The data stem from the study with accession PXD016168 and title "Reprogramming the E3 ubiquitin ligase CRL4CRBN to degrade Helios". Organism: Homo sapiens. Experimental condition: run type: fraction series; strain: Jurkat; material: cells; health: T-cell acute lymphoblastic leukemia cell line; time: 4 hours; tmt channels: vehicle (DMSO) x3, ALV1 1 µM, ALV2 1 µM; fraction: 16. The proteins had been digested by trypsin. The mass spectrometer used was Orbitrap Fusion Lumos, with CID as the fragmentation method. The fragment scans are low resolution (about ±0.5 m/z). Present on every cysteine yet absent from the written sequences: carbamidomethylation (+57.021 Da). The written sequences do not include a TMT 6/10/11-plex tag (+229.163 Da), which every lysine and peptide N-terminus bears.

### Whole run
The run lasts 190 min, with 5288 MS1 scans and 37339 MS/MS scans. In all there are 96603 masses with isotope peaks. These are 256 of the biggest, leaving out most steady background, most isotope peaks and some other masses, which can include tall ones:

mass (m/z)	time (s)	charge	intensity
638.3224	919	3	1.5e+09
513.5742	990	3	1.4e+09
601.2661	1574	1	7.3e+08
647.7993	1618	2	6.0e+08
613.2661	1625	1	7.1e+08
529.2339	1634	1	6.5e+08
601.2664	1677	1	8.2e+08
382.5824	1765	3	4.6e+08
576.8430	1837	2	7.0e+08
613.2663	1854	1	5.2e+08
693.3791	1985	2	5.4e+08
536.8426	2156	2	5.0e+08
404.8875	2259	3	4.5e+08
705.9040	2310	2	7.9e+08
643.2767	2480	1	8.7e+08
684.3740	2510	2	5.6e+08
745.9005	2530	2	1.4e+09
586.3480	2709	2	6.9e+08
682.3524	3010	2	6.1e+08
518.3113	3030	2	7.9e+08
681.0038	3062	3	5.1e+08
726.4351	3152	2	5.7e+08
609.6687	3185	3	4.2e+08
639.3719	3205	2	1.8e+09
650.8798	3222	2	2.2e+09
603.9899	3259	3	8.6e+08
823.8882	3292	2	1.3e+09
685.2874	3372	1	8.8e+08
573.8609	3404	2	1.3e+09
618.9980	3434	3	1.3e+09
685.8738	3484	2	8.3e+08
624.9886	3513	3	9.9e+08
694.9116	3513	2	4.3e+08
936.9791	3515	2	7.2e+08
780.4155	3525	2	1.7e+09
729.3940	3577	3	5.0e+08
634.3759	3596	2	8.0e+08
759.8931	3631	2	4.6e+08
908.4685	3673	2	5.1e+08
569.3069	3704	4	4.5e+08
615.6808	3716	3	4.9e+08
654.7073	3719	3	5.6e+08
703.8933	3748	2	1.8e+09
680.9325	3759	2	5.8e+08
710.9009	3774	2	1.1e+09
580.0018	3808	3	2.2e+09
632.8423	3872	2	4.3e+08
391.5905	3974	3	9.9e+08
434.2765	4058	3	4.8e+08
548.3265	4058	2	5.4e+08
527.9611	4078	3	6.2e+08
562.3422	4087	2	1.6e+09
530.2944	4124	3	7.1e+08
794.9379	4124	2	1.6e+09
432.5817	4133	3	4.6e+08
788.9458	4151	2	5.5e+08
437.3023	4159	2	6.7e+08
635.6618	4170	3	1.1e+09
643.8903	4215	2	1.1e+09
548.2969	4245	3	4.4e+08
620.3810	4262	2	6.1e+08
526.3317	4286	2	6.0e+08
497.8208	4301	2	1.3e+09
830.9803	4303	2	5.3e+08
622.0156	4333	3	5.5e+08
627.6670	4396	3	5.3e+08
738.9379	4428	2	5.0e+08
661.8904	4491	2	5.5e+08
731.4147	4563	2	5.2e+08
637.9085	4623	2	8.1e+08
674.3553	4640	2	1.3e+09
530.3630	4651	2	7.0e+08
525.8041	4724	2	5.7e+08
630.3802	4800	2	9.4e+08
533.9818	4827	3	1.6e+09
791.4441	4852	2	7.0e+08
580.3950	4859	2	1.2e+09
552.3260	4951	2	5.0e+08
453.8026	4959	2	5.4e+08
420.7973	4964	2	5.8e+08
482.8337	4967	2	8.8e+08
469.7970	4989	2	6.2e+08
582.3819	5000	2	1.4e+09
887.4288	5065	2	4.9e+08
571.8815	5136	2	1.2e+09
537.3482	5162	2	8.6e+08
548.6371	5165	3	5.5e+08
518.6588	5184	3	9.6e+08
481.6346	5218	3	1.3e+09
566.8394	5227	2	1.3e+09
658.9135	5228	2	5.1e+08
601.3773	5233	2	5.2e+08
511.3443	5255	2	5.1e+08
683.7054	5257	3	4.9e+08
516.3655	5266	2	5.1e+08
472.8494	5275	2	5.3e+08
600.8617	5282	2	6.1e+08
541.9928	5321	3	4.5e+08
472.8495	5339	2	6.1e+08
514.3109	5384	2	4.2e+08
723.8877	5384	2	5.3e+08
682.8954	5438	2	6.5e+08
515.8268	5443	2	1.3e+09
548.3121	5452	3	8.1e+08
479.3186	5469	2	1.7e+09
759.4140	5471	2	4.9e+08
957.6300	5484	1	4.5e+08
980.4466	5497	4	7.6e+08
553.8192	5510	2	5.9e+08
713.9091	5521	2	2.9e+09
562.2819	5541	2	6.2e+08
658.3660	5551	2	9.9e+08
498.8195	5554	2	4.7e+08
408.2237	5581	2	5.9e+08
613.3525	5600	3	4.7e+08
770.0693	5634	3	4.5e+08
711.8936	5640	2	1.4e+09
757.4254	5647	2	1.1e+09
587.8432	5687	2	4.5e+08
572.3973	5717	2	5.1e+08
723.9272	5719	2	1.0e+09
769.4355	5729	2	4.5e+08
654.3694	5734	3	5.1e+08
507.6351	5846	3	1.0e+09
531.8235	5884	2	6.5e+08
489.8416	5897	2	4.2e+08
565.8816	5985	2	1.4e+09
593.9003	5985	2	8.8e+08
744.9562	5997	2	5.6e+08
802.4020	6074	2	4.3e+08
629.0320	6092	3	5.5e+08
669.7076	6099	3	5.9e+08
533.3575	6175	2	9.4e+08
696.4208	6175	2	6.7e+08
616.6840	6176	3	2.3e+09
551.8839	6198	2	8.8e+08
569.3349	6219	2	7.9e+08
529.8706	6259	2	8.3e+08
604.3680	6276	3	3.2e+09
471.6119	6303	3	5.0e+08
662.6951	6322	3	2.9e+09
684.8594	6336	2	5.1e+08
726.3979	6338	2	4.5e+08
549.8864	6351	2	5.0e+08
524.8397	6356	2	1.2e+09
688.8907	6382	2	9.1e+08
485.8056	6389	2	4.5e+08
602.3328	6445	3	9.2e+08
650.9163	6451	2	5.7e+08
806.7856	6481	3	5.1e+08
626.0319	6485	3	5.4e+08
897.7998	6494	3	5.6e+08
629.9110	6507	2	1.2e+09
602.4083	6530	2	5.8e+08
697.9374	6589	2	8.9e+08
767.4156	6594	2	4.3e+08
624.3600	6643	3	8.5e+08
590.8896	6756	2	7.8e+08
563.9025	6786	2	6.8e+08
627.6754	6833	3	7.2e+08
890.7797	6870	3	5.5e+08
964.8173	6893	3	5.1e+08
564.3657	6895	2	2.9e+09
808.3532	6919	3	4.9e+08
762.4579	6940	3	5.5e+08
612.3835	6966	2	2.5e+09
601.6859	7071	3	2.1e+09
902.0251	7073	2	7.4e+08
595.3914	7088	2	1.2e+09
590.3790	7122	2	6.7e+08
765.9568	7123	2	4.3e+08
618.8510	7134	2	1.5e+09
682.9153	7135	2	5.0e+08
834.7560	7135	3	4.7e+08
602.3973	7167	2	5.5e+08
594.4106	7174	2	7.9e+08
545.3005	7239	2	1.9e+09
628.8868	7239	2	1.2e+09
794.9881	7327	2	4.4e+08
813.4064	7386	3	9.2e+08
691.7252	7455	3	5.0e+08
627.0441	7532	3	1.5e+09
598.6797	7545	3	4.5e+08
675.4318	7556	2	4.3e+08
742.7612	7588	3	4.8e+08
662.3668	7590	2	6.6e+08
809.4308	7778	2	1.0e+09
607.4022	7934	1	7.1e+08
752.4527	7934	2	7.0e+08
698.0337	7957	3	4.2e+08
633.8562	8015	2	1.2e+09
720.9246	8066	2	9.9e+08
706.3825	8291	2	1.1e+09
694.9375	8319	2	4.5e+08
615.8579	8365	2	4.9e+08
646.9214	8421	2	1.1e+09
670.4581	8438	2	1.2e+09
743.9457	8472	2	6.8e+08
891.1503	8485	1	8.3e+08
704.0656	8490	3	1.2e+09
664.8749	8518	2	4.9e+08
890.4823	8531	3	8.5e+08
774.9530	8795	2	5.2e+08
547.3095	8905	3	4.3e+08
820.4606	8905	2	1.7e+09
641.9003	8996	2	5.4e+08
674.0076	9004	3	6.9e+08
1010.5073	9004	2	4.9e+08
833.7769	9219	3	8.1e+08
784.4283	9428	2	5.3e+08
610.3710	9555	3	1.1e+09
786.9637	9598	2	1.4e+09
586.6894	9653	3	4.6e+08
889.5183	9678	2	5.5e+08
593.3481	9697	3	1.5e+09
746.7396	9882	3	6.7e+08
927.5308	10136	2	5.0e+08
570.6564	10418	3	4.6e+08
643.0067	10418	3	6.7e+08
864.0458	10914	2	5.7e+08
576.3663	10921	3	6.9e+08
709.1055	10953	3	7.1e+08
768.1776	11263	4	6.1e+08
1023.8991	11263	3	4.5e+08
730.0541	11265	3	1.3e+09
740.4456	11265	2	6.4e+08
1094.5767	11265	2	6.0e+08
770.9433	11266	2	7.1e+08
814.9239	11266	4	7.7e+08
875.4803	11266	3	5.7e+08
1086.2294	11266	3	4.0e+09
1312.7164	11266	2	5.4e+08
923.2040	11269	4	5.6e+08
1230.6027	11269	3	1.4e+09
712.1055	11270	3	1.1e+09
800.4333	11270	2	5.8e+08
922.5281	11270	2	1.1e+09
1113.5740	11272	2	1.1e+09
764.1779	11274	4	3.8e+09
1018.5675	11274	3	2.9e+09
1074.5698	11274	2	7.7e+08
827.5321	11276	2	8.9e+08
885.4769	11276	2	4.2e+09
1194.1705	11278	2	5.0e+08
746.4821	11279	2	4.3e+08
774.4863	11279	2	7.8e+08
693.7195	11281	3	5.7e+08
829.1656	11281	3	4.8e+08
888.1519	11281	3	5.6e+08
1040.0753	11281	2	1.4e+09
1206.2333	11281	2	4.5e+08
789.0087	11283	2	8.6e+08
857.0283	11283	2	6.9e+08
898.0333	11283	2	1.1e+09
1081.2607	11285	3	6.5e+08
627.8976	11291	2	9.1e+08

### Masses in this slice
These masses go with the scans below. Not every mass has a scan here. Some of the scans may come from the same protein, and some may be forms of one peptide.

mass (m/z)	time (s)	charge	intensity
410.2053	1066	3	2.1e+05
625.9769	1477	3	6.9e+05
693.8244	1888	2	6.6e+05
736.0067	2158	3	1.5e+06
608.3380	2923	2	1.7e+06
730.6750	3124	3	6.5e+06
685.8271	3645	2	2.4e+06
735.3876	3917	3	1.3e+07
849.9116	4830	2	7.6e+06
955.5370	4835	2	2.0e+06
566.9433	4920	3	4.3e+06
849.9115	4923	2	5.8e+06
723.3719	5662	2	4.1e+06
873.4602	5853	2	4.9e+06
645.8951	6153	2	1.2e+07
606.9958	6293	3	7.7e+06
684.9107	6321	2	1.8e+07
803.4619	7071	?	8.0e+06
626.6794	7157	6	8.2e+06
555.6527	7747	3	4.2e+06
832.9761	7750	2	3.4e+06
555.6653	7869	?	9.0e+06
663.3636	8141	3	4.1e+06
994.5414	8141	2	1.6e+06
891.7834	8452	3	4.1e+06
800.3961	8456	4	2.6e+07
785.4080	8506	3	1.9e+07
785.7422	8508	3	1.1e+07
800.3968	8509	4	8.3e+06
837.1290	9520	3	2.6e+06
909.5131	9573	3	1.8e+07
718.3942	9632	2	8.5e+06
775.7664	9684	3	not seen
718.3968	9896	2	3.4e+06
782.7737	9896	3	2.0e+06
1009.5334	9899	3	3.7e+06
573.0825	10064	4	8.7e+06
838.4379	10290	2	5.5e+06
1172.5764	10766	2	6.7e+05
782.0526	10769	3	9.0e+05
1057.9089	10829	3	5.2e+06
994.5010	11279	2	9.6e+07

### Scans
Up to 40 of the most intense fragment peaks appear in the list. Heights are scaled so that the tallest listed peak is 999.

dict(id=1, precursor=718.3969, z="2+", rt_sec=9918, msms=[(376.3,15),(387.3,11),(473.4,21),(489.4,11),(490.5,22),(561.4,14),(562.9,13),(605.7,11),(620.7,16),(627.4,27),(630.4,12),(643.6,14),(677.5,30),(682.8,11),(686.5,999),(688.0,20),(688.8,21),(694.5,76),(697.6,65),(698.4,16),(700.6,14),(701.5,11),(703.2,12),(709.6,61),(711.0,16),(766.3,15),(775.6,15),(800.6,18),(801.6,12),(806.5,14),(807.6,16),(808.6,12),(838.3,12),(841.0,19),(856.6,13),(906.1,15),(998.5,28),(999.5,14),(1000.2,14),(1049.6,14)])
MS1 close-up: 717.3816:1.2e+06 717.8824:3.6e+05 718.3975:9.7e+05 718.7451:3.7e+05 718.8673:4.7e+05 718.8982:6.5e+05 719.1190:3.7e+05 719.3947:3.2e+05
Putative peptide: MAEM[Oxidation]LVELVR (confidence 0.45); M[Oxidation]AEMLVELVR (confidence 0.05)
Source protein: MORF4 family-associated protein 1 (MRFAP1, Q9Y605), if the peptide is right
Annotation for the first candidate: precursor-H2O++ = 709.6

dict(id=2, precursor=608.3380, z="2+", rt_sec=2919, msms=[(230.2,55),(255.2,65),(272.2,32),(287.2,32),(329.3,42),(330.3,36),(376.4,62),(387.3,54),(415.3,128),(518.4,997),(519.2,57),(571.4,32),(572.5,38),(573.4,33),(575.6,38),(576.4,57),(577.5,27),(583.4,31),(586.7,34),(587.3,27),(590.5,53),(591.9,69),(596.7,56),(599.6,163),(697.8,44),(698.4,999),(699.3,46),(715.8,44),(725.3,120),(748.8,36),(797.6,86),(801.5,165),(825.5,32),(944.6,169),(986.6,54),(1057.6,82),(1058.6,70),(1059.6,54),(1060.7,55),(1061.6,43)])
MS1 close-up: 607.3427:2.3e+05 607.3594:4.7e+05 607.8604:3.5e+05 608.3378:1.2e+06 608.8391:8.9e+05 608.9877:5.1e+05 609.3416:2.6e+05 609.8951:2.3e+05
Putative peptide: GQPADVFPR (confidence 0.99)
Source protein: Cryptochrome-1 (CRY1, Q16526) (or a close relative)
Annotation: y2-NH3+ = 255.2; y2+ = 272.2; b1+ = 287.2; a2+ = 387.3; b2+ = 415.3; y4+ = 518.4; y4+ M+1 = 519.2; b4+ = 583.4; precursor-H2O++ = 599.6; b5+ = 698.4; b5+ M+1 = 699.3; b6+ = 797.6; y7+ = 801.5; b7+ = 944.6

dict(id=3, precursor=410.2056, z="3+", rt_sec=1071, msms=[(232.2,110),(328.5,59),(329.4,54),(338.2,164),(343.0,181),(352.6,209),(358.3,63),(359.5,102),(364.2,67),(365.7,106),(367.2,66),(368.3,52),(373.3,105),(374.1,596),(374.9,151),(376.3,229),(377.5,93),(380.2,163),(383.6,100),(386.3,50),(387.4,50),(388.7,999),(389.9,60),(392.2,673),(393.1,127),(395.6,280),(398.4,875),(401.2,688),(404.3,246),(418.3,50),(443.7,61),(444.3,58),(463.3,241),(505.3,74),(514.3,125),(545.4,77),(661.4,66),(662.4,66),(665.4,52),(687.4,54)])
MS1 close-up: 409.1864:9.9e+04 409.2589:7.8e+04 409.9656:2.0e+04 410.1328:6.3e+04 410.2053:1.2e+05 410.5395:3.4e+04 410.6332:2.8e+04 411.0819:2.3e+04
Putative peptide: no peptide assigned

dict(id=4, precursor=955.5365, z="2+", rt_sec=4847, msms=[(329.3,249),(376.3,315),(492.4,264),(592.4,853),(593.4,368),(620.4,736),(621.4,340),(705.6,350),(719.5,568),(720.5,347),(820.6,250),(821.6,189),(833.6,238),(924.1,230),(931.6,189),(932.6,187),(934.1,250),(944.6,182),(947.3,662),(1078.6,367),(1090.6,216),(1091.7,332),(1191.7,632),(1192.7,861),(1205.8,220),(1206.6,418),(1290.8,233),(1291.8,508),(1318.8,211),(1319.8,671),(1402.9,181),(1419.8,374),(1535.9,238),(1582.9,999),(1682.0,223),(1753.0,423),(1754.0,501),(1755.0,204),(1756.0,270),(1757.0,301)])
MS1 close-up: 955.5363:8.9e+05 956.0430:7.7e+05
Putative peptide: VYQVTEQQISEK (confidence 0.99)
Source protein: Transport and Golgi organization protein 1 homolog (MIA3, Q5JRA6)
Annotation: b1+ = 329.3; y1+ = 376.3; b2+ = 492.4; y3+ or a3+ = 592.4; b3+ = 620.4; b3+ M+1 = 621.4; y4+ = 705.6; b4+ = 719.5; b4+ M+1 = 720.5; b5+ = 820.6; y5+ = 833.6; b6-H2O+ = 931.6; y6-NH3+ = 944.6; y7+ = 1090.6; y8+ = 1191.7; b8+ = 1205.8; y9+ = 1290.8; b9+ = 1318.8

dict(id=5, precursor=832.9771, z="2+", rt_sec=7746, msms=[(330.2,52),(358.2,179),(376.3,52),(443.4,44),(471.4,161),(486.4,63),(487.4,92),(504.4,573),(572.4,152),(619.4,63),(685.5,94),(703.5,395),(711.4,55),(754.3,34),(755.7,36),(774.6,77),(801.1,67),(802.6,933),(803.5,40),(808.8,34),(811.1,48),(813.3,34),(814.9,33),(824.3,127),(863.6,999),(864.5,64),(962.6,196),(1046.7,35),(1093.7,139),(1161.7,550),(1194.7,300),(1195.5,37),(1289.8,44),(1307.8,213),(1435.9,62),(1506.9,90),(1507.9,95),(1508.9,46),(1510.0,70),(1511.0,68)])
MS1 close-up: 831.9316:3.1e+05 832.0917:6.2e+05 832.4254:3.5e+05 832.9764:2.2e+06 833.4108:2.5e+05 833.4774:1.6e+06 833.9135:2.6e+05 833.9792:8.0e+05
Putative peptide: QITMVPFDQK (confidence 0.99)
Source protein: Rho GTPase-activating protein 26 (ARHGAP26, Q9UNA1)
Annotation: a1+ = 330.2; b1+ = 358.2; y1+ = 376.3; a2+ = 443.4; b2+ = 471.4; y2-H2O+ = 486.4; y2-NH3+ = 487.4; y2+ = 504.4; b3+ = 572.4; y3+ = 619.4; b4-H2O+ = 685.5; b4+ = 703.5; a5+ = 774.6; b5+ = 802.6; b5+ M+1 = 803.5; precursor-H2O++ = 824.3; y5+ = 863.6; y5+ M+1 = 864.5; y6+ = 962.6; b7+ = 1046.7; y7+ = 1093.7; b8+ = 1161.7; y8+ = 1194.7; y8+ M+1 = 1195.5; y9+ = 1307.8

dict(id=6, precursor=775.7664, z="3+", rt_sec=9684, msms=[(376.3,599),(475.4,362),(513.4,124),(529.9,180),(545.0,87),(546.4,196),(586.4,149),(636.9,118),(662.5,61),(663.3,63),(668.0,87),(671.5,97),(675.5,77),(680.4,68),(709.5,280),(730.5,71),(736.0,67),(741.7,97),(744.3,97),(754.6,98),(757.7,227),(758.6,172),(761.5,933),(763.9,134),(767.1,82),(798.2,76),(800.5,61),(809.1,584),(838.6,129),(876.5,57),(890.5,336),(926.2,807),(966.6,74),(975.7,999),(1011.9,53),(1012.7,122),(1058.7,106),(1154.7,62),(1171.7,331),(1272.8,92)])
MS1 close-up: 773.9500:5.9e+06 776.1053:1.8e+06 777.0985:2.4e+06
Putative peptide: VQTCINLITSQEYAVK (confidence 0.99)
Source protein: MAP kinase-interacting serine/threonine-protein kinase 2 (MKNK2, Q9HBH9)
Annotation: y1+ = 376.3; y2+ = 475.4; b7++ = 529.9; y3+ = 546.4; b8++ = 586.4; b9++ = 636.9; b10-H2O++ = 671.5; b10++ = 680.4; y4+ = 709.5; b11++ = 744.3; b12++ = 809.1; y5+ = 838.6; b13++ = 890.5; b14++ = 926.2; y6+ = 966.6; b15++ = 975.7; b7+ = 1058.7; y8+ = 1154.7; b8+ = 1171.7; b9+ = 1272.8

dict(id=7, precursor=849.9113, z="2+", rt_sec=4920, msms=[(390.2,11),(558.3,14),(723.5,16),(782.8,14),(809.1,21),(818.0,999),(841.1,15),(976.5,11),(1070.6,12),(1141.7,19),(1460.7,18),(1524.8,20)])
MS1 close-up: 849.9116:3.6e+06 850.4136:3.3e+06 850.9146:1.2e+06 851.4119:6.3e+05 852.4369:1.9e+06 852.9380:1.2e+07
Putative peptide: CFSVSM[Oxidation]LAGPNDR (confidence 0.90)
Source protein: Ubiquitin recognition factor in ER-associated degradation protein 1 (UFD1, Q92890)
Annotation: b1+ = 390.2; y5+ = 558.3; b4+ = 723.5; b7+ = 1070.6; b8+ = 1141.7; b12+ = 1524.8

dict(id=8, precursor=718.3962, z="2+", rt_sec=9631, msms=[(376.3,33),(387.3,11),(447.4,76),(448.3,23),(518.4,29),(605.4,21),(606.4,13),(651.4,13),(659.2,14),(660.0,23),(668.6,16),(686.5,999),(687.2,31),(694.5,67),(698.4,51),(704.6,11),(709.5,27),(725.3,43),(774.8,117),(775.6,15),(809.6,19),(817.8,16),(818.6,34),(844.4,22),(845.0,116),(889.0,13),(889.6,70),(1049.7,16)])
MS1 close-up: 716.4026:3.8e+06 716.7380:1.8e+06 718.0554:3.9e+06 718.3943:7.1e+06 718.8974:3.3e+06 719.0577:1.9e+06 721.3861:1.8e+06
Putative peptide: M[Oxidation]AEMLVELVR (confidence 0.50); MAEM[Oxidation]LVELVR (confidence 0.10)
Source protein: MORF4 family-associated protein 1 (MRFAP1, Q9Y605), if the peptide is right
Annotation for the first candidate: y3+ = 387.3; precursor-H2O++ = 709.5

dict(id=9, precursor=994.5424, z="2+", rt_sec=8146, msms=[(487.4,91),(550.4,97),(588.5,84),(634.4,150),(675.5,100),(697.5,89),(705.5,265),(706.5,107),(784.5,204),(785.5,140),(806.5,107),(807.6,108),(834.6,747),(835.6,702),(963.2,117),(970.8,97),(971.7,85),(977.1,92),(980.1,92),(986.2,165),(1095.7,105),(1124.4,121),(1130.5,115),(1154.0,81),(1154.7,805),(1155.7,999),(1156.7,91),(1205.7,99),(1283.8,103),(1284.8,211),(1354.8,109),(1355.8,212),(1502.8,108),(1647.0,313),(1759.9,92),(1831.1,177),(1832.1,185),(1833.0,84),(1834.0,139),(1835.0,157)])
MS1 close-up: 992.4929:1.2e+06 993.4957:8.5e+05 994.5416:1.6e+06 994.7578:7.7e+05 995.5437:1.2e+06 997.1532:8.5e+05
Putative peptide: IGSFAEPSSVSFSSK (confidence 0.99)
Source protein: Histone-lysine N-methyltransferase 2A (KMT2A, Q03164)
Annotation: b3+ = 487.4; y3+ = 550.4; b4+ = 634.4; y4+ = 697.5; b5+ = 705.5; b5+ M+1 = 706.5; y5+ = 784.5; a6+ = 806.5; b6+ = 834.6; y7+ = 970.8; y9+ = 1154.7; y10+ = 1283.8; y11+ = 1354.8

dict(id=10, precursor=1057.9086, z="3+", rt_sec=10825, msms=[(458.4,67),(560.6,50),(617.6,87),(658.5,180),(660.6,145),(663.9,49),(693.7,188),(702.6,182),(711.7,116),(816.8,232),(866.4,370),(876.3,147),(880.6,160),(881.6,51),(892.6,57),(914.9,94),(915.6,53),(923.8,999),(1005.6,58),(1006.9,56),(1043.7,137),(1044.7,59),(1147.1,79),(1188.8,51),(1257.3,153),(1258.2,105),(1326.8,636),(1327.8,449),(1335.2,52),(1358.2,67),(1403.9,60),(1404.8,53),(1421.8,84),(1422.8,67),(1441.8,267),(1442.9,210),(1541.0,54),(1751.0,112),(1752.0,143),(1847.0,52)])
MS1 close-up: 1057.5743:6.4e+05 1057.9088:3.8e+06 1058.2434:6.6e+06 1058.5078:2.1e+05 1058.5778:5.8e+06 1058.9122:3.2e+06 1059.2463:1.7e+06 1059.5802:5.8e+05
Putative peptide: IDSIPHLNNSTPLVDPSVYGYGVQK (confidence 0.99)
Source protein: Far upstream element-binding protein 3 (FUBP3, Q96I24)
Annotation: b2+ = 458.4; b8++ = 560.6; b9++ = 617.6; b4+ = 658.5; y4+ = 660.6; y10++ = 663.9; b11-H2O++ = 702.6; b11++ = 711.7; b13++ = 816.8; b14++ = 866.4; y14++ = 876.3; y6+ = 880.6; y6+ M+1 = 881.6; b6+ = 892.6; b15-H2O++ or b15-NH3++ = 914.9; b15++ = 923.8; b7+ = 1005.6; y7+ = 1043.7; y7+ M+1 = 1044.7; y10+ = 1326.8; y10+ M+1 = 1327.8; y23++ = 1358.2; b11-H2O+ = 1403.9; b11+ = 1421.8; b11+ M+1 = 1422.8; y11+ = 1441.8; y11+ M+1 = 1442.9; y12+ = 1541.0; y14+ = 1751.0; y14+ M+1 = 1752.0

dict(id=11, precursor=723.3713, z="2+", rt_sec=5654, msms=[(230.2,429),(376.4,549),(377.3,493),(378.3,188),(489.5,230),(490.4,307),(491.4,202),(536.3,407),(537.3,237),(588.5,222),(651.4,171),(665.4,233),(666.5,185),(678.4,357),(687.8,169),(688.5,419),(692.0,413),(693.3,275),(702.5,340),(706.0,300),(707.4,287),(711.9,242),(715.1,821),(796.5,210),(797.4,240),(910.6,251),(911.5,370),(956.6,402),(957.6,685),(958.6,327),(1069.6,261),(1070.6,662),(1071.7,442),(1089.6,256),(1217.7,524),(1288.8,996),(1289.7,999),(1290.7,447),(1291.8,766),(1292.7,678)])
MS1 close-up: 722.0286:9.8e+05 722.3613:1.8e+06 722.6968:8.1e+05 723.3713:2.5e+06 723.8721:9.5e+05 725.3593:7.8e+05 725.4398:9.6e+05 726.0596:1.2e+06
Putative peptide: FICMECK (confidence 0.99)
Source protein: Histone-lysine N-methyltransferase NSD3 (NSD3, Q9BZ95)
Annotation: y1+ = 376.4; b2+ = 490.4; y2+ = 536.3; y3+ = 665.4; y4+ = 796.5; b5+ = 910.6; y5+ = 956.6; y6+ = 1069.6; b6+ = 1070.6; b6+ M+1 = 1071.7

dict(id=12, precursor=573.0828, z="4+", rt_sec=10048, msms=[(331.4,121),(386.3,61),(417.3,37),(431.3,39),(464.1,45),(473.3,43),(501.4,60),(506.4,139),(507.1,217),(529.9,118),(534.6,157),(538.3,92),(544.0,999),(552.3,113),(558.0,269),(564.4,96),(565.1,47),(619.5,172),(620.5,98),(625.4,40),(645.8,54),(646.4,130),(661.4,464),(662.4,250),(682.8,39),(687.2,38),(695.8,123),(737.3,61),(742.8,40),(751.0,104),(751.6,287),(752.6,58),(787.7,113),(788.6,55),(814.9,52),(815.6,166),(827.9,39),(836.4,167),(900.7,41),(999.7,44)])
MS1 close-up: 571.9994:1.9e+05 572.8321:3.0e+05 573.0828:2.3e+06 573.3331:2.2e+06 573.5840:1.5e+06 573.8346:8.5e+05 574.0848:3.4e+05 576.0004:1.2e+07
Putative peptide: YLLPAIVHINHQPFLER (confidence 0.99)
Source protein: Probable ATP-dependent RNA helicase DDX5 (DDX5, P17844)
Annotation: y5++ = 331.4; y3+ = 417.3; b2+ = 506.4; b12+++ = 544.0; y14+++ = 558.0; y4+ = 564.4; b3+ = 619.5; y10++ = 645.8; y5+ = 661.4; y5+ M+1 = 662.4; y11++ = 695.8; b11++ = 751.0; y13++ or b5+ = 787.7; y14++ = 836.4; b6+ = 900.7; b7+ = 999.7

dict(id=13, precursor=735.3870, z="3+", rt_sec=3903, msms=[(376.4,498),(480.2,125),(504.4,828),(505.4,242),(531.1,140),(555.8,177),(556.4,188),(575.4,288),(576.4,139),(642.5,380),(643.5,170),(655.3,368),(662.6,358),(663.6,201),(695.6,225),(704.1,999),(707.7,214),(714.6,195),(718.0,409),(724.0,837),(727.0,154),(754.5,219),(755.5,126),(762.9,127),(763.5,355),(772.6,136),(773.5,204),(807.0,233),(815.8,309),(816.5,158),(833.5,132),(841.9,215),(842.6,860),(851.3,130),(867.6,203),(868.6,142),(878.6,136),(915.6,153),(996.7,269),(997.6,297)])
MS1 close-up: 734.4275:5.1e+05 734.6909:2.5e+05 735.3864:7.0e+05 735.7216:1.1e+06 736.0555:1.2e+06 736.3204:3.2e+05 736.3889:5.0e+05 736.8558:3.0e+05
Putative peptide: PGEQILEGGSESESAQK (confidence 0.99)
Source protein: Transport and Golgi organization protein 1 homolog (MIA3, Q5JRA6)
Annotation: y1+ = 376.4; y2+ = 504.4; y2+ M+1 = 505.4; y3+ = 575.4; y4+ = 662.6; y4+ M+1 = 663.6; b12++ = 707.7; b5+ = 754.5; b5+ M+1 = 755.5; y5-H2O+ or y13-H2O++ = 773.5; b14++ = 815.8; b15++ = 851.3; b6+ = 867.6; b6+ M+1 = 868.6; y6+ = 878.6; b7+ = 996.7

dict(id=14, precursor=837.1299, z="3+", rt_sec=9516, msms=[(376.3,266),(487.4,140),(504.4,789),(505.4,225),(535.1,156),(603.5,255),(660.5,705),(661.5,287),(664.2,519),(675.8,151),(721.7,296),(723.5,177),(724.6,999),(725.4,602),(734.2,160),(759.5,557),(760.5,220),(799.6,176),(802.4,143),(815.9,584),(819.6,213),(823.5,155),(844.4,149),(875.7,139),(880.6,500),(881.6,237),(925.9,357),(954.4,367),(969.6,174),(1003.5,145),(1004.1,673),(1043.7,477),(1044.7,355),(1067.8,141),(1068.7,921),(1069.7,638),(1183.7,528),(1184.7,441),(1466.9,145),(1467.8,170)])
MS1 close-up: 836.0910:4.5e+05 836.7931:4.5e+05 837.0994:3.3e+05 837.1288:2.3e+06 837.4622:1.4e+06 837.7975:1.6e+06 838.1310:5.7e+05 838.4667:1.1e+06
Relative to scan 10, the neutral mass is about 662.34 Da lighter. The peaks in common include scan 10's y4+, y6+, y7+ and y10++. Shifted by that mass, divided by the ion's charge: that scan's b11+ to 759.5 (b5+ here), b14++ to 535.1 (b8++ here).
Putative peptide: LNNSTPLVDPSVYGYGVQK (confidence 0.99)
Source protein: Far upstream element-binding protein 3 (FUBP3, Q96I24)
Annotation: y1+ = 376.3; y2-NH3+ = 487.4; y2+ = 504.4; y2+ M+1 = 505.4; b8++ = 535.1; y3+ = 603.5; y4+ = 660.5; y4+ M+1 = 661.5; y10++ = 664.2; y11++ = 721.7; b12++ = 734.2; b5+ = 759.5; b5+ M+1 = 760.5; b13++ = 815.9; y5+ = 823.5; b14++ = 844.4; y6+ = 880.6; y6+ M+1 = 881.6; b15++ = 925.9; b16++ = 954.4; b7+ = 969.6; b17++ = 1003.5; y7+ = 1043.7; y7+ M+1 = 1044.7; b18++ = 1067.8; b8+ = 1068.7; b8+ M+1 = 1069.7; b9+ = 1183.7; b9+ M+1 = 1184.7; b12+ = 1466.9

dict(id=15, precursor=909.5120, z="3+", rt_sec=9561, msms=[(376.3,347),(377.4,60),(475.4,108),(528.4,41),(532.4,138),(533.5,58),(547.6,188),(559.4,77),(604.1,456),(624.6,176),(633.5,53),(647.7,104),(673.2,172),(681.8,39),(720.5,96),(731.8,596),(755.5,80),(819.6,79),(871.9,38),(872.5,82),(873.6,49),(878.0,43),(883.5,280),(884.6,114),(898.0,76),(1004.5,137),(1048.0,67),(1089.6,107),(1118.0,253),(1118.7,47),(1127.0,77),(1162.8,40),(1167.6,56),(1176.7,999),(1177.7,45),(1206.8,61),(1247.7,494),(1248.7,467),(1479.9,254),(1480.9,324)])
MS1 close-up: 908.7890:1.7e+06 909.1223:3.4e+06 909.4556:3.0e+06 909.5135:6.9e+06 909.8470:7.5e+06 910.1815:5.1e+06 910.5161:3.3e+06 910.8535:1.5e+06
Putative peptide: EEAPVQPILSSVPTTEVSTGVK (confidence 0.99)
Source protein: Histone-lysine N-methyltransferase NSD3 (NSD3, Q9BZ95)
Annotation: y1+ = 376.3; y1+ M+1 = 377.4; y2+ = 475.4; y3+ = 532.4; y3+ M+1 = 533.5; b8++ = 547.6; b3+ = 559.4; b9++ = 604.1; y10++ = 624.6; y4+ = 633.5; b10++ = 647.7; y5+ = 720.5; b12-H2O++ = 731.8; b5+ = 755.5; y6+ = 819.6; b6+ = 883.5; b6+ M+1 = 884.6; b17++ = 1004.5; b20-H2O++ or b20-NH3++ = 1118.0; b9+ = 1206.8; y10+ = 1247.7; y10+ M+1 = 1248.7; b12+ = 1479.9

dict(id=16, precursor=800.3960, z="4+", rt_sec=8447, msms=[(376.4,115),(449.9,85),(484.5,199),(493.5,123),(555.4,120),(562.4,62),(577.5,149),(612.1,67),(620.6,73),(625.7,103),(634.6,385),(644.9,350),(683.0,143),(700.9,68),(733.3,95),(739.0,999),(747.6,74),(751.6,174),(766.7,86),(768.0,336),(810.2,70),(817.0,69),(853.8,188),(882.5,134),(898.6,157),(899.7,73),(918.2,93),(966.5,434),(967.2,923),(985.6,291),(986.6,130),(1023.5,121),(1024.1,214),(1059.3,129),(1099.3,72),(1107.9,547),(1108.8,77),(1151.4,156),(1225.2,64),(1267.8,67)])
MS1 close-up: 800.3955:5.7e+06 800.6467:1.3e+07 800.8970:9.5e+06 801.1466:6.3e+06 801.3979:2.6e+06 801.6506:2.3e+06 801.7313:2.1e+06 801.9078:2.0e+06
Putative peptide: HTSPVFSPANPESSMEDCLAHLGEK (confidence 0.99)
Source protein: Bcl-2-like protein 13 (BCL2L13, Q9BXK5)
Annotation: y1+ = 376.4; b6++ = 449.9; b7++ = 493.5; b3+ = 555.4; y3+ = 562.4; b9++ = 577.5; b10++ = 634.6; y15+++ = 644.9; b11++ or y16+++ = 683.0; b12++ = 747.6; b5+ = 751.6; y11++ = 766.7; y19+++ = 768.0; y12++ = 810.2; y20+++ = 817.0; y13++ = 853.8; y22+++ = 882.5; b6+ = 898.6; b6+ M+1 = 899.7; y14++ = 918.2; y15++ = 966.5; b7+ = 985.6; b7+ M+1 = 986.6; y16++ = 1023.5; y17++ = 1059.3; y18++ = 1107.9; y19++ = 1151.4; b10+ = 1267.8

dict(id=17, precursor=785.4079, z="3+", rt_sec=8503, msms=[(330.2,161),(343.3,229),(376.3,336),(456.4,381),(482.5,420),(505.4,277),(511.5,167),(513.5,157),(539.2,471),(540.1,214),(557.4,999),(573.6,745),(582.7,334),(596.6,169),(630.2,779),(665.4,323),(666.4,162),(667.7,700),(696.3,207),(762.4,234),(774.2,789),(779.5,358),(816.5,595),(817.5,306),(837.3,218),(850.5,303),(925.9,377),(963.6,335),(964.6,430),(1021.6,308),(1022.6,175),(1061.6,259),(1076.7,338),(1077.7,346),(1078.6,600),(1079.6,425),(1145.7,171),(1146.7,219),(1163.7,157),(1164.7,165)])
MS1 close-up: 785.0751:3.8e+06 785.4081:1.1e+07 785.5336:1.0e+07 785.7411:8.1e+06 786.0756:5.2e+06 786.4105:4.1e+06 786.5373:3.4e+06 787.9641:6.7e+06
Putative peptide: EENTIFLSLGGNANCEK (confidence 0.99)
Source protein: Protein NPAT (NPAT, Q14207)
Annotation: y1+ = 376.3; y2+ = 505.4; y7++ = 511.5; b8-H2O++ = 573.6; b8++ = 582.7; y9++ = 596.6; y3+ = 665.4; y3+ M+1 = 666.4; b10++ = 667.7; b11++ or y11++ = 696.3; y4-NH3+ = 762.4; y4+ = 779.5; b5+ = 816.5; b5+ M+1 = 817.5; y5+ = 850.5; b15++ = 925.9; b6+ = 963.6; y6+ = 964.6; y7+ = 1021.6; y7+ M+1 = 1022.6; y8-NH3+ = 1061.6; b7+ = 1076.7; y8+ = 1078.6; y8+ M+1 = 1079.6; b8-H2O+ = 1145.7; b8-NH3+ = 1146.7; b8+ = 1163.7

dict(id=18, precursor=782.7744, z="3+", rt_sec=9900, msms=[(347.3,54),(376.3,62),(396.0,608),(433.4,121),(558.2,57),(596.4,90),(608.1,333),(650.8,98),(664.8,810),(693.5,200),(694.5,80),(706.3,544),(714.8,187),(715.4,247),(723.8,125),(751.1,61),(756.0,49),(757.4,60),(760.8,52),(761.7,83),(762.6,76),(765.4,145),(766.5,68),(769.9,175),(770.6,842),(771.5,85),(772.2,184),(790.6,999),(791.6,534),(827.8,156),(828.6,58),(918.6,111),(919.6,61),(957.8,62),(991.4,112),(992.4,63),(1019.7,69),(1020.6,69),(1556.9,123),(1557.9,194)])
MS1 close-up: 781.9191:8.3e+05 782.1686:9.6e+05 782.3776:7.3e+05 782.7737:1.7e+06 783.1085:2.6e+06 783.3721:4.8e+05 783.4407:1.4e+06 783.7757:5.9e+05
Putative peptide: AYHLLCLNLTQPPYGK (confidence 0.99)
Source protein: Histone-lysine N-methyltransferase NSD3 (NSD3, Q9BZ95)
Annotation: y4++ = 347.3; y1+ = 376.3; y5++ = 396.0; y2+ = 433.4; y3+ = 596.4; b8++ = 608.1; b9++ = 664.8; y4+ = 693.5; y4+ M+1 = 694.5; b10++ = 714.8; y11++ = 760.8; b11-H2O++ = 769.9; y5+ = 790.6; y5+ M+1 = 791.6; b12++ = 827.8; y6+ = 918.6; y6+ M+1 = 919.6; b14++ = 957.8; y7+ = 1019.7; b11+ = 1556.9

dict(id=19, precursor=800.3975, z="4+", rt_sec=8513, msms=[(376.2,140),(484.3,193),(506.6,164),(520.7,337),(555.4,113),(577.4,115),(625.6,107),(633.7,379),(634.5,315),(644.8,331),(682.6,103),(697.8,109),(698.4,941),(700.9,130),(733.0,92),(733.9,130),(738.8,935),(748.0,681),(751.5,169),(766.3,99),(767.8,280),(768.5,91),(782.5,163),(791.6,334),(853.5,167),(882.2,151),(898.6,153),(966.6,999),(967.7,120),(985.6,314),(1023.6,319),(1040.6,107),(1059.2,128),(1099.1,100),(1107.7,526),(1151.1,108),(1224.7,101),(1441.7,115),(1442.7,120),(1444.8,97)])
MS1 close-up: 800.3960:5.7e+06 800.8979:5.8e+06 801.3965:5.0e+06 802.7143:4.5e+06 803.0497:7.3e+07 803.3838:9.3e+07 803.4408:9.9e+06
The same precursor as scan 16. Shared peaks include scan 16's y15++, y15+++, y16++, y17++, y18++, y19++, y19+++ and y22+++.
Putative peptide: HTSPVFSPANPESSMEDCLAHLGEK (confidence 0.99)
Source protein: Bcl-2-like protein 13 (BCL2L13, Q9BXK5)
Annotation: y1+ or b5++ = 376.2; b3+ = 555.4; b9++ = 577.4; b10++ or b4-H2O+ = 634.5; y15+++ = 644.8; y18+++ or b12-H2O++ = 738.8; b5+ = 751.5; y19+++ = 767.8; y13++ = 853.5; y22+++ = 882.2; b6+ = 898.6; y15++ = 966.6; b7+ = 985.6; y16++ = 1023.6; y17++ = 1059.2; y18++ = 1107.7; y19++ = 1151.1; y20++ = 1224.7

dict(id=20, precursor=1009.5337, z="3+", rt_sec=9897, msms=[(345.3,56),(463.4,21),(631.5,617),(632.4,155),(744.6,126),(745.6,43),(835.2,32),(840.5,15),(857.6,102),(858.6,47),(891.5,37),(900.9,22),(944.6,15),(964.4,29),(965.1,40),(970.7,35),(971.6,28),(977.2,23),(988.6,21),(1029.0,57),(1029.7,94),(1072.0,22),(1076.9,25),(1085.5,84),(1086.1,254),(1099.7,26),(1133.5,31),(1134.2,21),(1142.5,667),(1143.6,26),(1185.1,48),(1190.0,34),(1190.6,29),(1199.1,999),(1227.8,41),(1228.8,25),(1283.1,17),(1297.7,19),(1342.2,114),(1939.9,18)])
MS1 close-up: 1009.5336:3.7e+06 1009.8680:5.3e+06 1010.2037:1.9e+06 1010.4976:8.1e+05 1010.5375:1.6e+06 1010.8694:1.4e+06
Putative peptide: N[Deamidated]GPGFHNDIDSNSTIQEILIPASK (confidence 0.75)
Source protein: Far upstream element-binding protein 3 (FUBP3, Q96I24), if the peptide is right
Annotation: b1+ = 345.3; y2+ = 463.4; y4+ = 631.5; y4+ M+1 = 632.4; y5+ = 744.6; y5+ M+1 = 745.6; b6+ = 840.5; y6+ = 857.6; y6+ M+1 = 858.6; b15-H2O++ = 891.5; b16++ = 964.4; y7+ = 970.7; y7+ M+1 = 971.6; b17++ = 1029.0; b18++ = 1085.5; y8+ = 1099.7; b19++ = 1142.5; y9+ = 1227.8; y9+ M+1 = 1228.8; b10+ = 1297.7

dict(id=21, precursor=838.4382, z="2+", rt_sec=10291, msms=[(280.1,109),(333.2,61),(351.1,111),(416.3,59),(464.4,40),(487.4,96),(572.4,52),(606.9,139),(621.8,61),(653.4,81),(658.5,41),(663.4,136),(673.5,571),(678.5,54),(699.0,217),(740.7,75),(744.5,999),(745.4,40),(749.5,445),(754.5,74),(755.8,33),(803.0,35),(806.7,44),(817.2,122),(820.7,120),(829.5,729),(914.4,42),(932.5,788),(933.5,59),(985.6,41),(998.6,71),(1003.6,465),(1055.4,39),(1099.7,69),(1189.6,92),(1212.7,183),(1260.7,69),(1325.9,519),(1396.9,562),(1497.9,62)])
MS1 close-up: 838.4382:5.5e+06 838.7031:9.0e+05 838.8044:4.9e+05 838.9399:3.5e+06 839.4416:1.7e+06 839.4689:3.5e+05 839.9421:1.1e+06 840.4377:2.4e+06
Putative peptide: SVAWAPSGNLLATC (confidence 0.99)
Source protein: Probable cytosolic iron-sulfur protein assembly protein CIAO1 (CIAO1, O76071)
Annotation: y2+ = 280.1; y3-H2O+ = 333.2; y3+ = 351.1; b2+ = 416.3; y4+ = 464.4; b3+ = 487.4; b4+ = 673.5; b5+ = 744.5; b5+ M+1 = 745.4; precursor-H2O++ = 829.5; y9-H2O+ = 914.4; y9+ = 932.5; y9+ M+1 = 933.5; y10+ = 1003.6; b9+ = 1099.7; y11+ = 1189.6; b10+ = 1212.7; y12+ = 1260.7; b11+ = 1325.9; b12+ = 1396.9; b13+ = 1497.9

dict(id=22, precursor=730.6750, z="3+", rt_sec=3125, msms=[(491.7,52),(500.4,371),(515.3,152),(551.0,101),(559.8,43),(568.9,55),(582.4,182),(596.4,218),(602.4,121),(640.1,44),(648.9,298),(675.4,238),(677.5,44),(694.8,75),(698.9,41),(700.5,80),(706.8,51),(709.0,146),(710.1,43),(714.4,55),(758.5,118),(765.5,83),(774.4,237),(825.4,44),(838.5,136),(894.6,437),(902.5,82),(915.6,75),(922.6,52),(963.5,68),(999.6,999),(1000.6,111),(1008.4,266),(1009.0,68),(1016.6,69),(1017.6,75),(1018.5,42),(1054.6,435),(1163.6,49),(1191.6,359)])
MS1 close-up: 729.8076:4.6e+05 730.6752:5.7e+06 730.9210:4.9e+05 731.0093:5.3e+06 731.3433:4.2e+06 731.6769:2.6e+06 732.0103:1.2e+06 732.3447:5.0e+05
Putative peptide: MLQYECHPQVCPAGDR (confidence 0.99)
Source protein: Histone-lysine N-methyltransferase NSD3 (NSD3, Q9BZ95)
Annotation: y9++ = 500.4; y5+ = 515.3; y10-H2O++ = 559.8; y10++ = 568.9; b7++ = 596.4; b3+ = 602.4; y11++ = 648.9; y6+ = 675.4; b9++ = 709.0; b10++ = 758.5; b4+ = 765.5; y7+ = 774.4; b11++ = 838.5; b5+ = 894.6; y8+ = 902.5; y15++ = 915.6; b13++ = 922.6; y9+ = 999.6; y9+ M+1 = 1000.6; b15++ = 1008.4; b6+ = 1054.6; a7+ = 1163.6; b7+ = 1191.6

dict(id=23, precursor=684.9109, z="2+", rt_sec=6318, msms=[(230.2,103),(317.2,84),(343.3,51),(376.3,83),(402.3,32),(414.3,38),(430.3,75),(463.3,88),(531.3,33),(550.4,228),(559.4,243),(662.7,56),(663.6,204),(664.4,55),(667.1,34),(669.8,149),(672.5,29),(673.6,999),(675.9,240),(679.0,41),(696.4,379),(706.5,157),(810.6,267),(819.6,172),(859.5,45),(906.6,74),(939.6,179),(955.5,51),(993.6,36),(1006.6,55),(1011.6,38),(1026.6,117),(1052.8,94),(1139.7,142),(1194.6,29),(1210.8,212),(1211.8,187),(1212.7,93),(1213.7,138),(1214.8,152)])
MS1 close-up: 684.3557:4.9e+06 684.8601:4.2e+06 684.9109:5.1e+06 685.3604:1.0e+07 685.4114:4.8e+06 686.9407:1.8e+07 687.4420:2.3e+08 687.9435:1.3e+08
Putative peptide: SIEFLSSK (confidence 0.99)
Source protein: 5-taurinomethyluridine-[tRNA] synthase subunit MTO1, mitochondrial (MTO1, Q9Y2Z2)
Annotation: b1+ = 317.2; y1+ = 376.3; a2+ = 402.3; b2+ = 430.3; y2+ = 463.3; a3+ = 531.3; y3+ = 550.4; b3+ = 559.4; y4+ = 663.6; y4+ M+1 = 664.4; precursor-H2O++ = 675.9; b4+ = 706.5; y5+ = 810.6; b5+ = 819.6; b6+ = 906.6; y6+ = 939.6; b7+ = 993.6; y7+ = 1052.8

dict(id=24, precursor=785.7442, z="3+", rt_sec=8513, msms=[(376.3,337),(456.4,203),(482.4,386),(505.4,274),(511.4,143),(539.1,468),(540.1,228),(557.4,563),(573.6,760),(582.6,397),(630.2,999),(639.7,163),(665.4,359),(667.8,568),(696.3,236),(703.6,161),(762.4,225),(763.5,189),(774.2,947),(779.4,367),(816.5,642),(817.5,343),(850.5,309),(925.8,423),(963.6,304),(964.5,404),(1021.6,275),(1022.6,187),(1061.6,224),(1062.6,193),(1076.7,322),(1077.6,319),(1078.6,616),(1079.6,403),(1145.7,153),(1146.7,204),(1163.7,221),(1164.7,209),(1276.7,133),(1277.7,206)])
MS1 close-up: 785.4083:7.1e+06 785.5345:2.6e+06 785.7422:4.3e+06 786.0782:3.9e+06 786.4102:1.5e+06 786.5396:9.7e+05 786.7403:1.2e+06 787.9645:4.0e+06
Putative peptide: EENTIFLSLGGNANCEK picked at isotope +1 (confidence 0.98)
Source protein: Protein NPAT (NPAT, Q14207)
Annotation: y1+ = 376.3; y2+ = 505.4; y7++ = 511.4; b8-H2O++ = 573.6; b8++ = 582.6; y10++ = 639.7; y3+ = 665.4; b10++ = 667.8; y11++ or b11++ = 696.3; y4-NH3+ = 762.4; y4+ = 779.4; b5+ = 816.5; b5+ M+1 = 817.5; y5+ = 850.5; b15++ = 925.8; b6+ = 963.6; y6+ = 964.5; y7+ = 1021.6; y7+ M+1 = 1022.6; y8-NH3+ = 1061.6; b7+ = 1076.7; y8+ = 1078.6; y8+ M+1 = 1079.6; b8-H2O+ = 1145.7; b8+ = 1163.7; b9+ = 1276.7

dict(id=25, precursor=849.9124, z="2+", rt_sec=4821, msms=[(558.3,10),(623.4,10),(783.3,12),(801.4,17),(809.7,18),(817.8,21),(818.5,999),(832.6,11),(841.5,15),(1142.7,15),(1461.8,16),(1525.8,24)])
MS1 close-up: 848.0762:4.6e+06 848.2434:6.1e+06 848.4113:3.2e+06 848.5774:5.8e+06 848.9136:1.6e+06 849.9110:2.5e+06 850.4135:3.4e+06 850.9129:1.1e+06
Putative peptide: CFSVSM[Oxidation]LAGPNDR (confidence 0.60)
Source protein: Ubiquitin recognition factor in ER-associated degradation protein 1 (UFD1, Q92890), if the peptide is right
Annotation: y5+ = 558.3

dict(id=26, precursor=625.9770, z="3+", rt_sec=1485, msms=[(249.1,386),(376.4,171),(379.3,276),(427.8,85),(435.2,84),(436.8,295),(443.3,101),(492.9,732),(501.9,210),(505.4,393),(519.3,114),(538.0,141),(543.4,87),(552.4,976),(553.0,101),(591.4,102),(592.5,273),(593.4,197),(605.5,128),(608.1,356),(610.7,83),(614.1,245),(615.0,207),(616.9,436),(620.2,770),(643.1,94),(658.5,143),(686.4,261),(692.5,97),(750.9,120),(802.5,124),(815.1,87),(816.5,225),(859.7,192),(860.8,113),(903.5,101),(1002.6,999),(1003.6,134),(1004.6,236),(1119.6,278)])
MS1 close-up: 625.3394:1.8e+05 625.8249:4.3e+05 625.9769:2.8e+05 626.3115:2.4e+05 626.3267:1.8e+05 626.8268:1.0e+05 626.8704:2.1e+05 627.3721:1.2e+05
Putative peptide: CTTPLSDDHDEK (confidence 0.99)
Source protein: Cryptochrome-1 (CRY1, Q16526)
Annotation: y1+ = 376.4; y4++ = 379.3; y2+ = 505.4; y7++ = 538.0; b3+ = 592.5; precursor-H2O+++ = 620.2; y9++ = 643.1; b10++ = 686.4; b11++ = 750.9; b5+ = 802.5; b7+ = 1004.6; b8+ = 1119.6

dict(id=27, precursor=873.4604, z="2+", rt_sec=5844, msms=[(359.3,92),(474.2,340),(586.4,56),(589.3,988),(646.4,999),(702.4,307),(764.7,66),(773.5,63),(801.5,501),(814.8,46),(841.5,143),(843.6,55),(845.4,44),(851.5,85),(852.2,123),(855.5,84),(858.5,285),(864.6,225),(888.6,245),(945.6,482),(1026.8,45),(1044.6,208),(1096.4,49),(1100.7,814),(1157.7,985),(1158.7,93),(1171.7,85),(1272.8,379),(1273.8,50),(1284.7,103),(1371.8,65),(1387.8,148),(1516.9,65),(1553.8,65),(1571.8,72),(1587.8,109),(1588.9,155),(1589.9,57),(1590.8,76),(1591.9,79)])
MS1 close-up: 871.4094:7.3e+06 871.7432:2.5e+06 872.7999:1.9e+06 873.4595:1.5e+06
Putative peptide: EDDLVSPDALSTVR (confidence 0.99)
Source protein: Paladin (PALD1, Q9ULE6)
Annotation: b1+ = 359.3; b2+ = 474.2; b3+ = 589.3; y6+ = 646.4; b4+ = 702.4; a5+ = 773.5; b5+ = 801.5; y8-NH3+ = 841.5; y8+ = 858.5; precursor-H2O++ = 864.6; b6+ = 888.6; y9+ = 945.6; y10-H2O+ = 1026.8; y10+ = 1044.6; b8+ = 1100.7; y11+ = 1157.7; y11+ M+1 = 1158.7; b9+ = 1171.7; y12+ = 1272.8; y12+ M+1 = 1273.8; b10+ = 1284.7; b11+ = 1371.8; y13+ = 1387.8; b13-H2O+ = 1553.8; b13+ = 1571.8

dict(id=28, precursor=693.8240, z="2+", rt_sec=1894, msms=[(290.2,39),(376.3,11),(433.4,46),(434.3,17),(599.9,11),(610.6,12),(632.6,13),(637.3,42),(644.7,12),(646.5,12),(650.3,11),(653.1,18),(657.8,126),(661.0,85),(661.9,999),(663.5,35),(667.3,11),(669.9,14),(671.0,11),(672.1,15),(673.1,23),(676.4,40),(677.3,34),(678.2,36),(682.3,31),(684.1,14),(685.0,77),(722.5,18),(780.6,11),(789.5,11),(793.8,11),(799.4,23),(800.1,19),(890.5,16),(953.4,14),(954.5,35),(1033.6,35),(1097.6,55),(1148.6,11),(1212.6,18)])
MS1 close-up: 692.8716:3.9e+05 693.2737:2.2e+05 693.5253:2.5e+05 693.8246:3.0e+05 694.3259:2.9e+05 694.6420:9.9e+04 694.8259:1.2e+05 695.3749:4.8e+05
Putative peptide: IEAYM[Oxidation]EDDR (confidence 0.90)
Source protein: Inositol-tetrakisphosphate 1-kinase (ITPK1, Q13572)
Annotation: y2+ = 290.2; precursor-H2O++ = 685.0; a6+ = 954.5; b7+ = 1097.6

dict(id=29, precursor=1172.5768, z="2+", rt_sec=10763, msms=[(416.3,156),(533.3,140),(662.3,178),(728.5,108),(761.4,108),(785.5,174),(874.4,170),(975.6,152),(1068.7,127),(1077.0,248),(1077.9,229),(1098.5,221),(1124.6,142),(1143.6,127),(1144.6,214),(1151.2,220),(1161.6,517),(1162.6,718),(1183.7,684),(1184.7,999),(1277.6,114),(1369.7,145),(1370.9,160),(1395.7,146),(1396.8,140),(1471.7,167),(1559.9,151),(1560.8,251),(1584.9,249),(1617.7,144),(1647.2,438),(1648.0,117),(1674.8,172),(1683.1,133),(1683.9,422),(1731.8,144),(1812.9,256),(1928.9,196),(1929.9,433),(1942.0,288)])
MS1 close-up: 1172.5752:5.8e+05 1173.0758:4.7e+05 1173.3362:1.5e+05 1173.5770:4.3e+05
Putative peptide: VSPTGGGPWDWTLVEEGDGR (confidence 0.99)
Source protein: AP-5 complex subunit beta-1 (AP5B1, Q2VPB7)
Annotation: b2+ = 416.3; y5+ = 533.3; y6+ = 662.3; b6+ = 728.5; y7+ = 761.4; b7+ = 785.5; y8+ = 874.4; y9+ = 975.6; b9+ = 1068.7; y10-H2O+ = 1143.6; y10+ = 1161.6; b10+ = 1183.7; b11+ = 1369.7; y13+ = 1559.9; y18+ = 1928.9

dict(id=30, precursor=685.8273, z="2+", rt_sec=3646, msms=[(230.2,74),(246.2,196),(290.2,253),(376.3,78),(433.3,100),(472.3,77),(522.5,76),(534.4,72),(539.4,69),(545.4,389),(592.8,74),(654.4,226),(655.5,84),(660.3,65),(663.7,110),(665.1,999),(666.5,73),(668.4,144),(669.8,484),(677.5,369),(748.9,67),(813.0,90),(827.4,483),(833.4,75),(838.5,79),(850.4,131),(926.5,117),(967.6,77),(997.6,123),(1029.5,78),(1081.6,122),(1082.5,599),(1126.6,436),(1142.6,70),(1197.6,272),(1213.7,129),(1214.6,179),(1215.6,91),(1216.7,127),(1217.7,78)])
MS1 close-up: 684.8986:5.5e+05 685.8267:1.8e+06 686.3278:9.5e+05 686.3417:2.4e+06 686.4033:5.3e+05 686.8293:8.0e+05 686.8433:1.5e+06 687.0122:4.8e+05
Putative peptide: IEAYMEDDR (confidence 0.95)
Source protein: Inositol-tetrakisphosphate 1-kinase (ITPK1, Q13572)
Annotation: y2+ = 290.2; b2+ = 472.3; y4+ = 534.4; y5+ = 665.1; b7+ = 1081.6

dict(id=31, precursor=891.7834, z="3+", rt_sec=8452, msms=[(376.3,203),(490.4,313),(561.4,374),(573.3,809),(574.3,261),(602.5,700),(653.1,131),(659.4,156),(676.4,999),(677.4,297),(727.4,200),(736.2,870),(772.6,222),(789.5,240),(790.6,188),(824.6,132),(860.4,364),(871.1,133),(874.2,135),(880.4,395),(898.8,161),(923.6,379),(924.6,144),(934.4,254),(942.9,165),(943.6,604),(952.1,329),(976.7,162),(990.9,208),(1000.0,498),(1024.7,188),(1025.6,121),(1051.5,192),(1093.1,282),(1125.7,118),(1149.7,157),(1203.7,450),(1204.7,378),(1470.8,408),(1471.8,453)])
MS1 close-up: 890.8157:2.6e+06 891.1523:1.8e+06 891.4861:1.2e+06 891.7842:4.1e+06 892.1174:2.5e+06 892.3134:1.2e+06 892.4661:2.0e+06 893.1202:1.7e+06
Putative peptide: DLDPGPVTTEDTPMDAIDANK (confidence 0.99)
Source protein: Transport and Golgi organization protein 1 homolog (MIA3, Q5JRA6)
Annotation: y1+ = 376.3; y2+ = 490.4; y3+ = 561.4; b3+ = 573.3; b3+ M+1 = 574.3; y9++ = 602.5; y10++ = 653.1; y4-NH3+ = 659.4; y4+ = 676.4; y4+ M+1 = 677.4; b5+ = 727.4; b12++ = 736.2; y5-NH3+ = 772.6; y5+ = 789.5; b6+ = 824.6; y6+ = 860.4; b15-H2O++ = 898.8; b7+ = 923.6; b7+ M+1 = 924.6; b16++ = 942.9; b17++ = 1000.0; b8+ = 1024.7; b8+ M+1 = 1025.6; y18++ = 1051.5; b9+ = 1125.7; b20++ = 1149.7; y9+ = 1203.7; y9+ M+1 = 1204.7; b12+ = 1470.8; b12+ M+1 = 1471.8

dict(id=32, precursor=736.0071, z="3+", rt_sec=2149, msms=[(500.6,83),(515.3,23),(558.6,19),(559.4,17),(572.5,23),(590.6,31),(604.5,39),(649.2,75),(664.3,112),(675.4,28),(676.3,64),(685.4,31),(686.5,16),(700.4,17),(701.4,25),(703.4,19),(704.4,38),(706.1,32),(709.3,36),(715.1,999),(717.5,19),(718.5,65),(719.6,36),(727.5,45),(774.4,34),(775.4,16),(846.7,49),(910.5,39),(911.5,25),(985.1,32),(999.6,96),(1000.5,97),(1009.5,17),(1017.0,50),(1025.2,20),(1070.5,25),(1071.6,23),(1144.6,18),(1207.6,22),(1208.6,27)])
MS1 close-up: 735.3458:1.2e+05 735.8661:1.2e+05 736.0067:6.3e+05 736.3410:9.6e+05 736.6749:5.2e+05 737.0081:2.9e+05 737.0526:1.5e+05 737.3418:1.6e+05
Compared with scan 22, this peptide measures about 16.00 Da heavier. Recurring here: scan 22's y5+, y6+, y7+, y9+ and y9++. Shifted by that mass, divided by the ion's charge: that scan's b5+ to 910.5, b6+ to 1070.5, b7+ to 1207.6, b11++ to 846.7.
Putative peptide: M[Oxidation]LQYECHPQVCPAGDR (confidence 0.90)
Source protein: Histone-lysine N-methyltransferase NSD3 (NSD3, Q9BZ95)
Annotation: y9++ = 500.6; y5+ = 515.3; y6+ = 675.4; y12-H2O++ = 704.4; y7+ = 774.4; y7+ M+1 = 775.4; b11++ = 846.7; b5+ = 910.5; b5+ M+1 = 911.5; y9+ = 999.6; b6+ = 1070.5; b7+ = 1207.6

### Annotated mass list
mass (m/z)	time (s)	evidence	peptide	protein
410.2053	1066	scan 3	unlabelled	-
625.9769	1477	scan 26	CTTPLSDDHDEK	CRY1
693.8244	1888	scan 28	IEAYM[Oxidation]EDDR	ITPK1
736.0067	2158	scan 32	M[Oxidation]LQYECHPQVCPAGDR	NSD3
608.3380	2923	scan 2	GQPADVFPR	CRY1 (or a close relative)
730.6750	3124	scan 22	MLQYECHPQVCPAGDR	NSD3
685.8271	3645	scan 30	IEAYMEDDR	ITPK1
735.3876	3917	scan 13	PGEQILEGGSESESAQK	MIA3
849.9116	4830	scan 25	CFSVSM[Oxidation]LAGPNDR (uncertain)	UFD1, if the peptide is right
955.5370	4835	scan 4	VYQVTEQQISEK	MIA3
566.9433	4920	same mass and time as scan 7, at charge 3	CFSVSM[Oxidation]LAGPNDR	UFD1
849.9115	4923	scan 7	CFSVSM[Oxidation]LAGPNDR	UFD1
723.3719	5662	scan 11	FICMECK	NSD3
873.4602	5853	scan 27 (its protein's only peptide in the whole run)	EDDLVSPDALSTVR	PALD1 (rests on one peptide)
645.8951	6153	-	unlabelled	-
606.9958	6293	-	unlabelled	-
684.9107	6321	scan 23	SIEFLSSK	MTO1
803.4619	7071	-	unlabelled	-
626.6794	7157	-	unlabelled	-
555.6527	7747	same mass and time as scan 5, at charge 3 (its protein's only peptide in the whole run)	QITMVPFDQK	ARHGAP26 (rests on one peptide)
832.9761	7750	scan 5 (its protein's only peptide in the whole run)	QITMVPFDQK	ARHGAP26 (rests on one peptide)
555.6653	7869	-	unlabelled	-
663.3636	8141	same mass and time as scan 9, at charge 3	IGSFAEPSSVSFSSK	KMT2A
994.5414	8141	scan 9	IGSFAEPSSVSFSSK	KMT2A
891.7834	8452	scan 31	DLDPGPVTTEDTPMDAIDANK	MIA3
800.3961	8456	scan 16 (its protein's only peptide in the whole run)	HTSPVFSPANPESSMEDCLAHLGEK	BCL2L13 (rests on one peptide)
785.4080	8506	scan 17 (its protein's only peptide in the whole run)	EENTIFLSLGGNANCEK	NPAT (rests on one peptide)
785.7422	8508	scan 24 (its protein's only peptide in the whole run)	EENTIFLSLGGNANCEK picked at isotope +1	NPAT (rests on one peptide)
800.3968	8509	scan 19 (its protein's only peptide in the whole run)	HTSPVFSPANPESSMEDCLAHLGEK	BCL2L13 (rests on one peptide)
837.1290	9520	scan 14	LNNSTPLVDPSVYGYGVQK	FUBP3
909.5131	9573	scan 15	EEAPVQPILSSVPTTEVSTGVK	NSD3
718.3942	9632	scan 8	M[Oxidation]AEMLVELVR (uncertain)	MRFAP1, if the peptide is right
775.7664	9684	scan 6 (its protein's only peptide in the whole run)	VQTCINLITSQEYAVK	MKNK2 (rests on one peptide)
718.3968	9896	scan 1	MAEM[Oxidation]LVELVR (only a guess)	MRFAP1, if the peptide is right
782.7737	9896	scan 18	AYHLLCLNLTQPPYGK	NSD3
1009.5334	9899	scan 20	N[Deamidated]GPGFHNDIDSNSTIQEILIPASK (uncertain)	FUBP3, if the peptide is right
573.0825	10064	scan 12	YLLPAIVHINHQPFLER	DDX5
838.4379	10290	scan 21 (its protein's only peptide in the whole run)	SVAWAPSGNLLATC	CIAO1 (rests on one peptide)
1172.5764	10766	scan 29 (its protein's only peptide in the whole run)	VSPTGGGPWDWTLVEEGDGR	AP5B1 (rests on one peptide)
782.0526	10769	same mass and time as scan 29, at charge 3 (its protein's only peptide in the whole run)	VSPTGGGPWDWTLVEEGDGR	AP5B1 (rests on one peptide)
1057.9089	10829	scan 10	IDSIPHLNNSTPLVDPSVYGYGVQK	FUBP3
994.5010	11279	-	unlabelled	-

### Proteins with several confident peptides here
- Scans 2 and 26: 2 peptides of Cryptochrome-1 (CRY1, Q16526). These scans cover residues 78-86 and 178-189 of its 586 residues. 1 of the peptides could also come from a close relative.
- Scans 4, 13 and 31: 3 peptides of Transport and Golgi organization protein 1 homolog (MIA3, Q5JRA6). These scans cover residues 545-561, 1107-1127 and 1208-1219 of its 1907 residues.
- Scans 10 and 14: 2 peptides of Far upstream element-binding protein 3 (FUBP3, Q96I24). These scans cover residues 33-57 of its 572 residues. Scan 20 may belong here too.
- Scans 11, 15, 18, 22 and 32: 4 peptides of Histone-lysine N-methyltransferase NSD3 (NSD3, Q9BZ95). These scans cover residues 246-267, 740-746, 1118-1133 and 1344-1359 of its 1437 residues.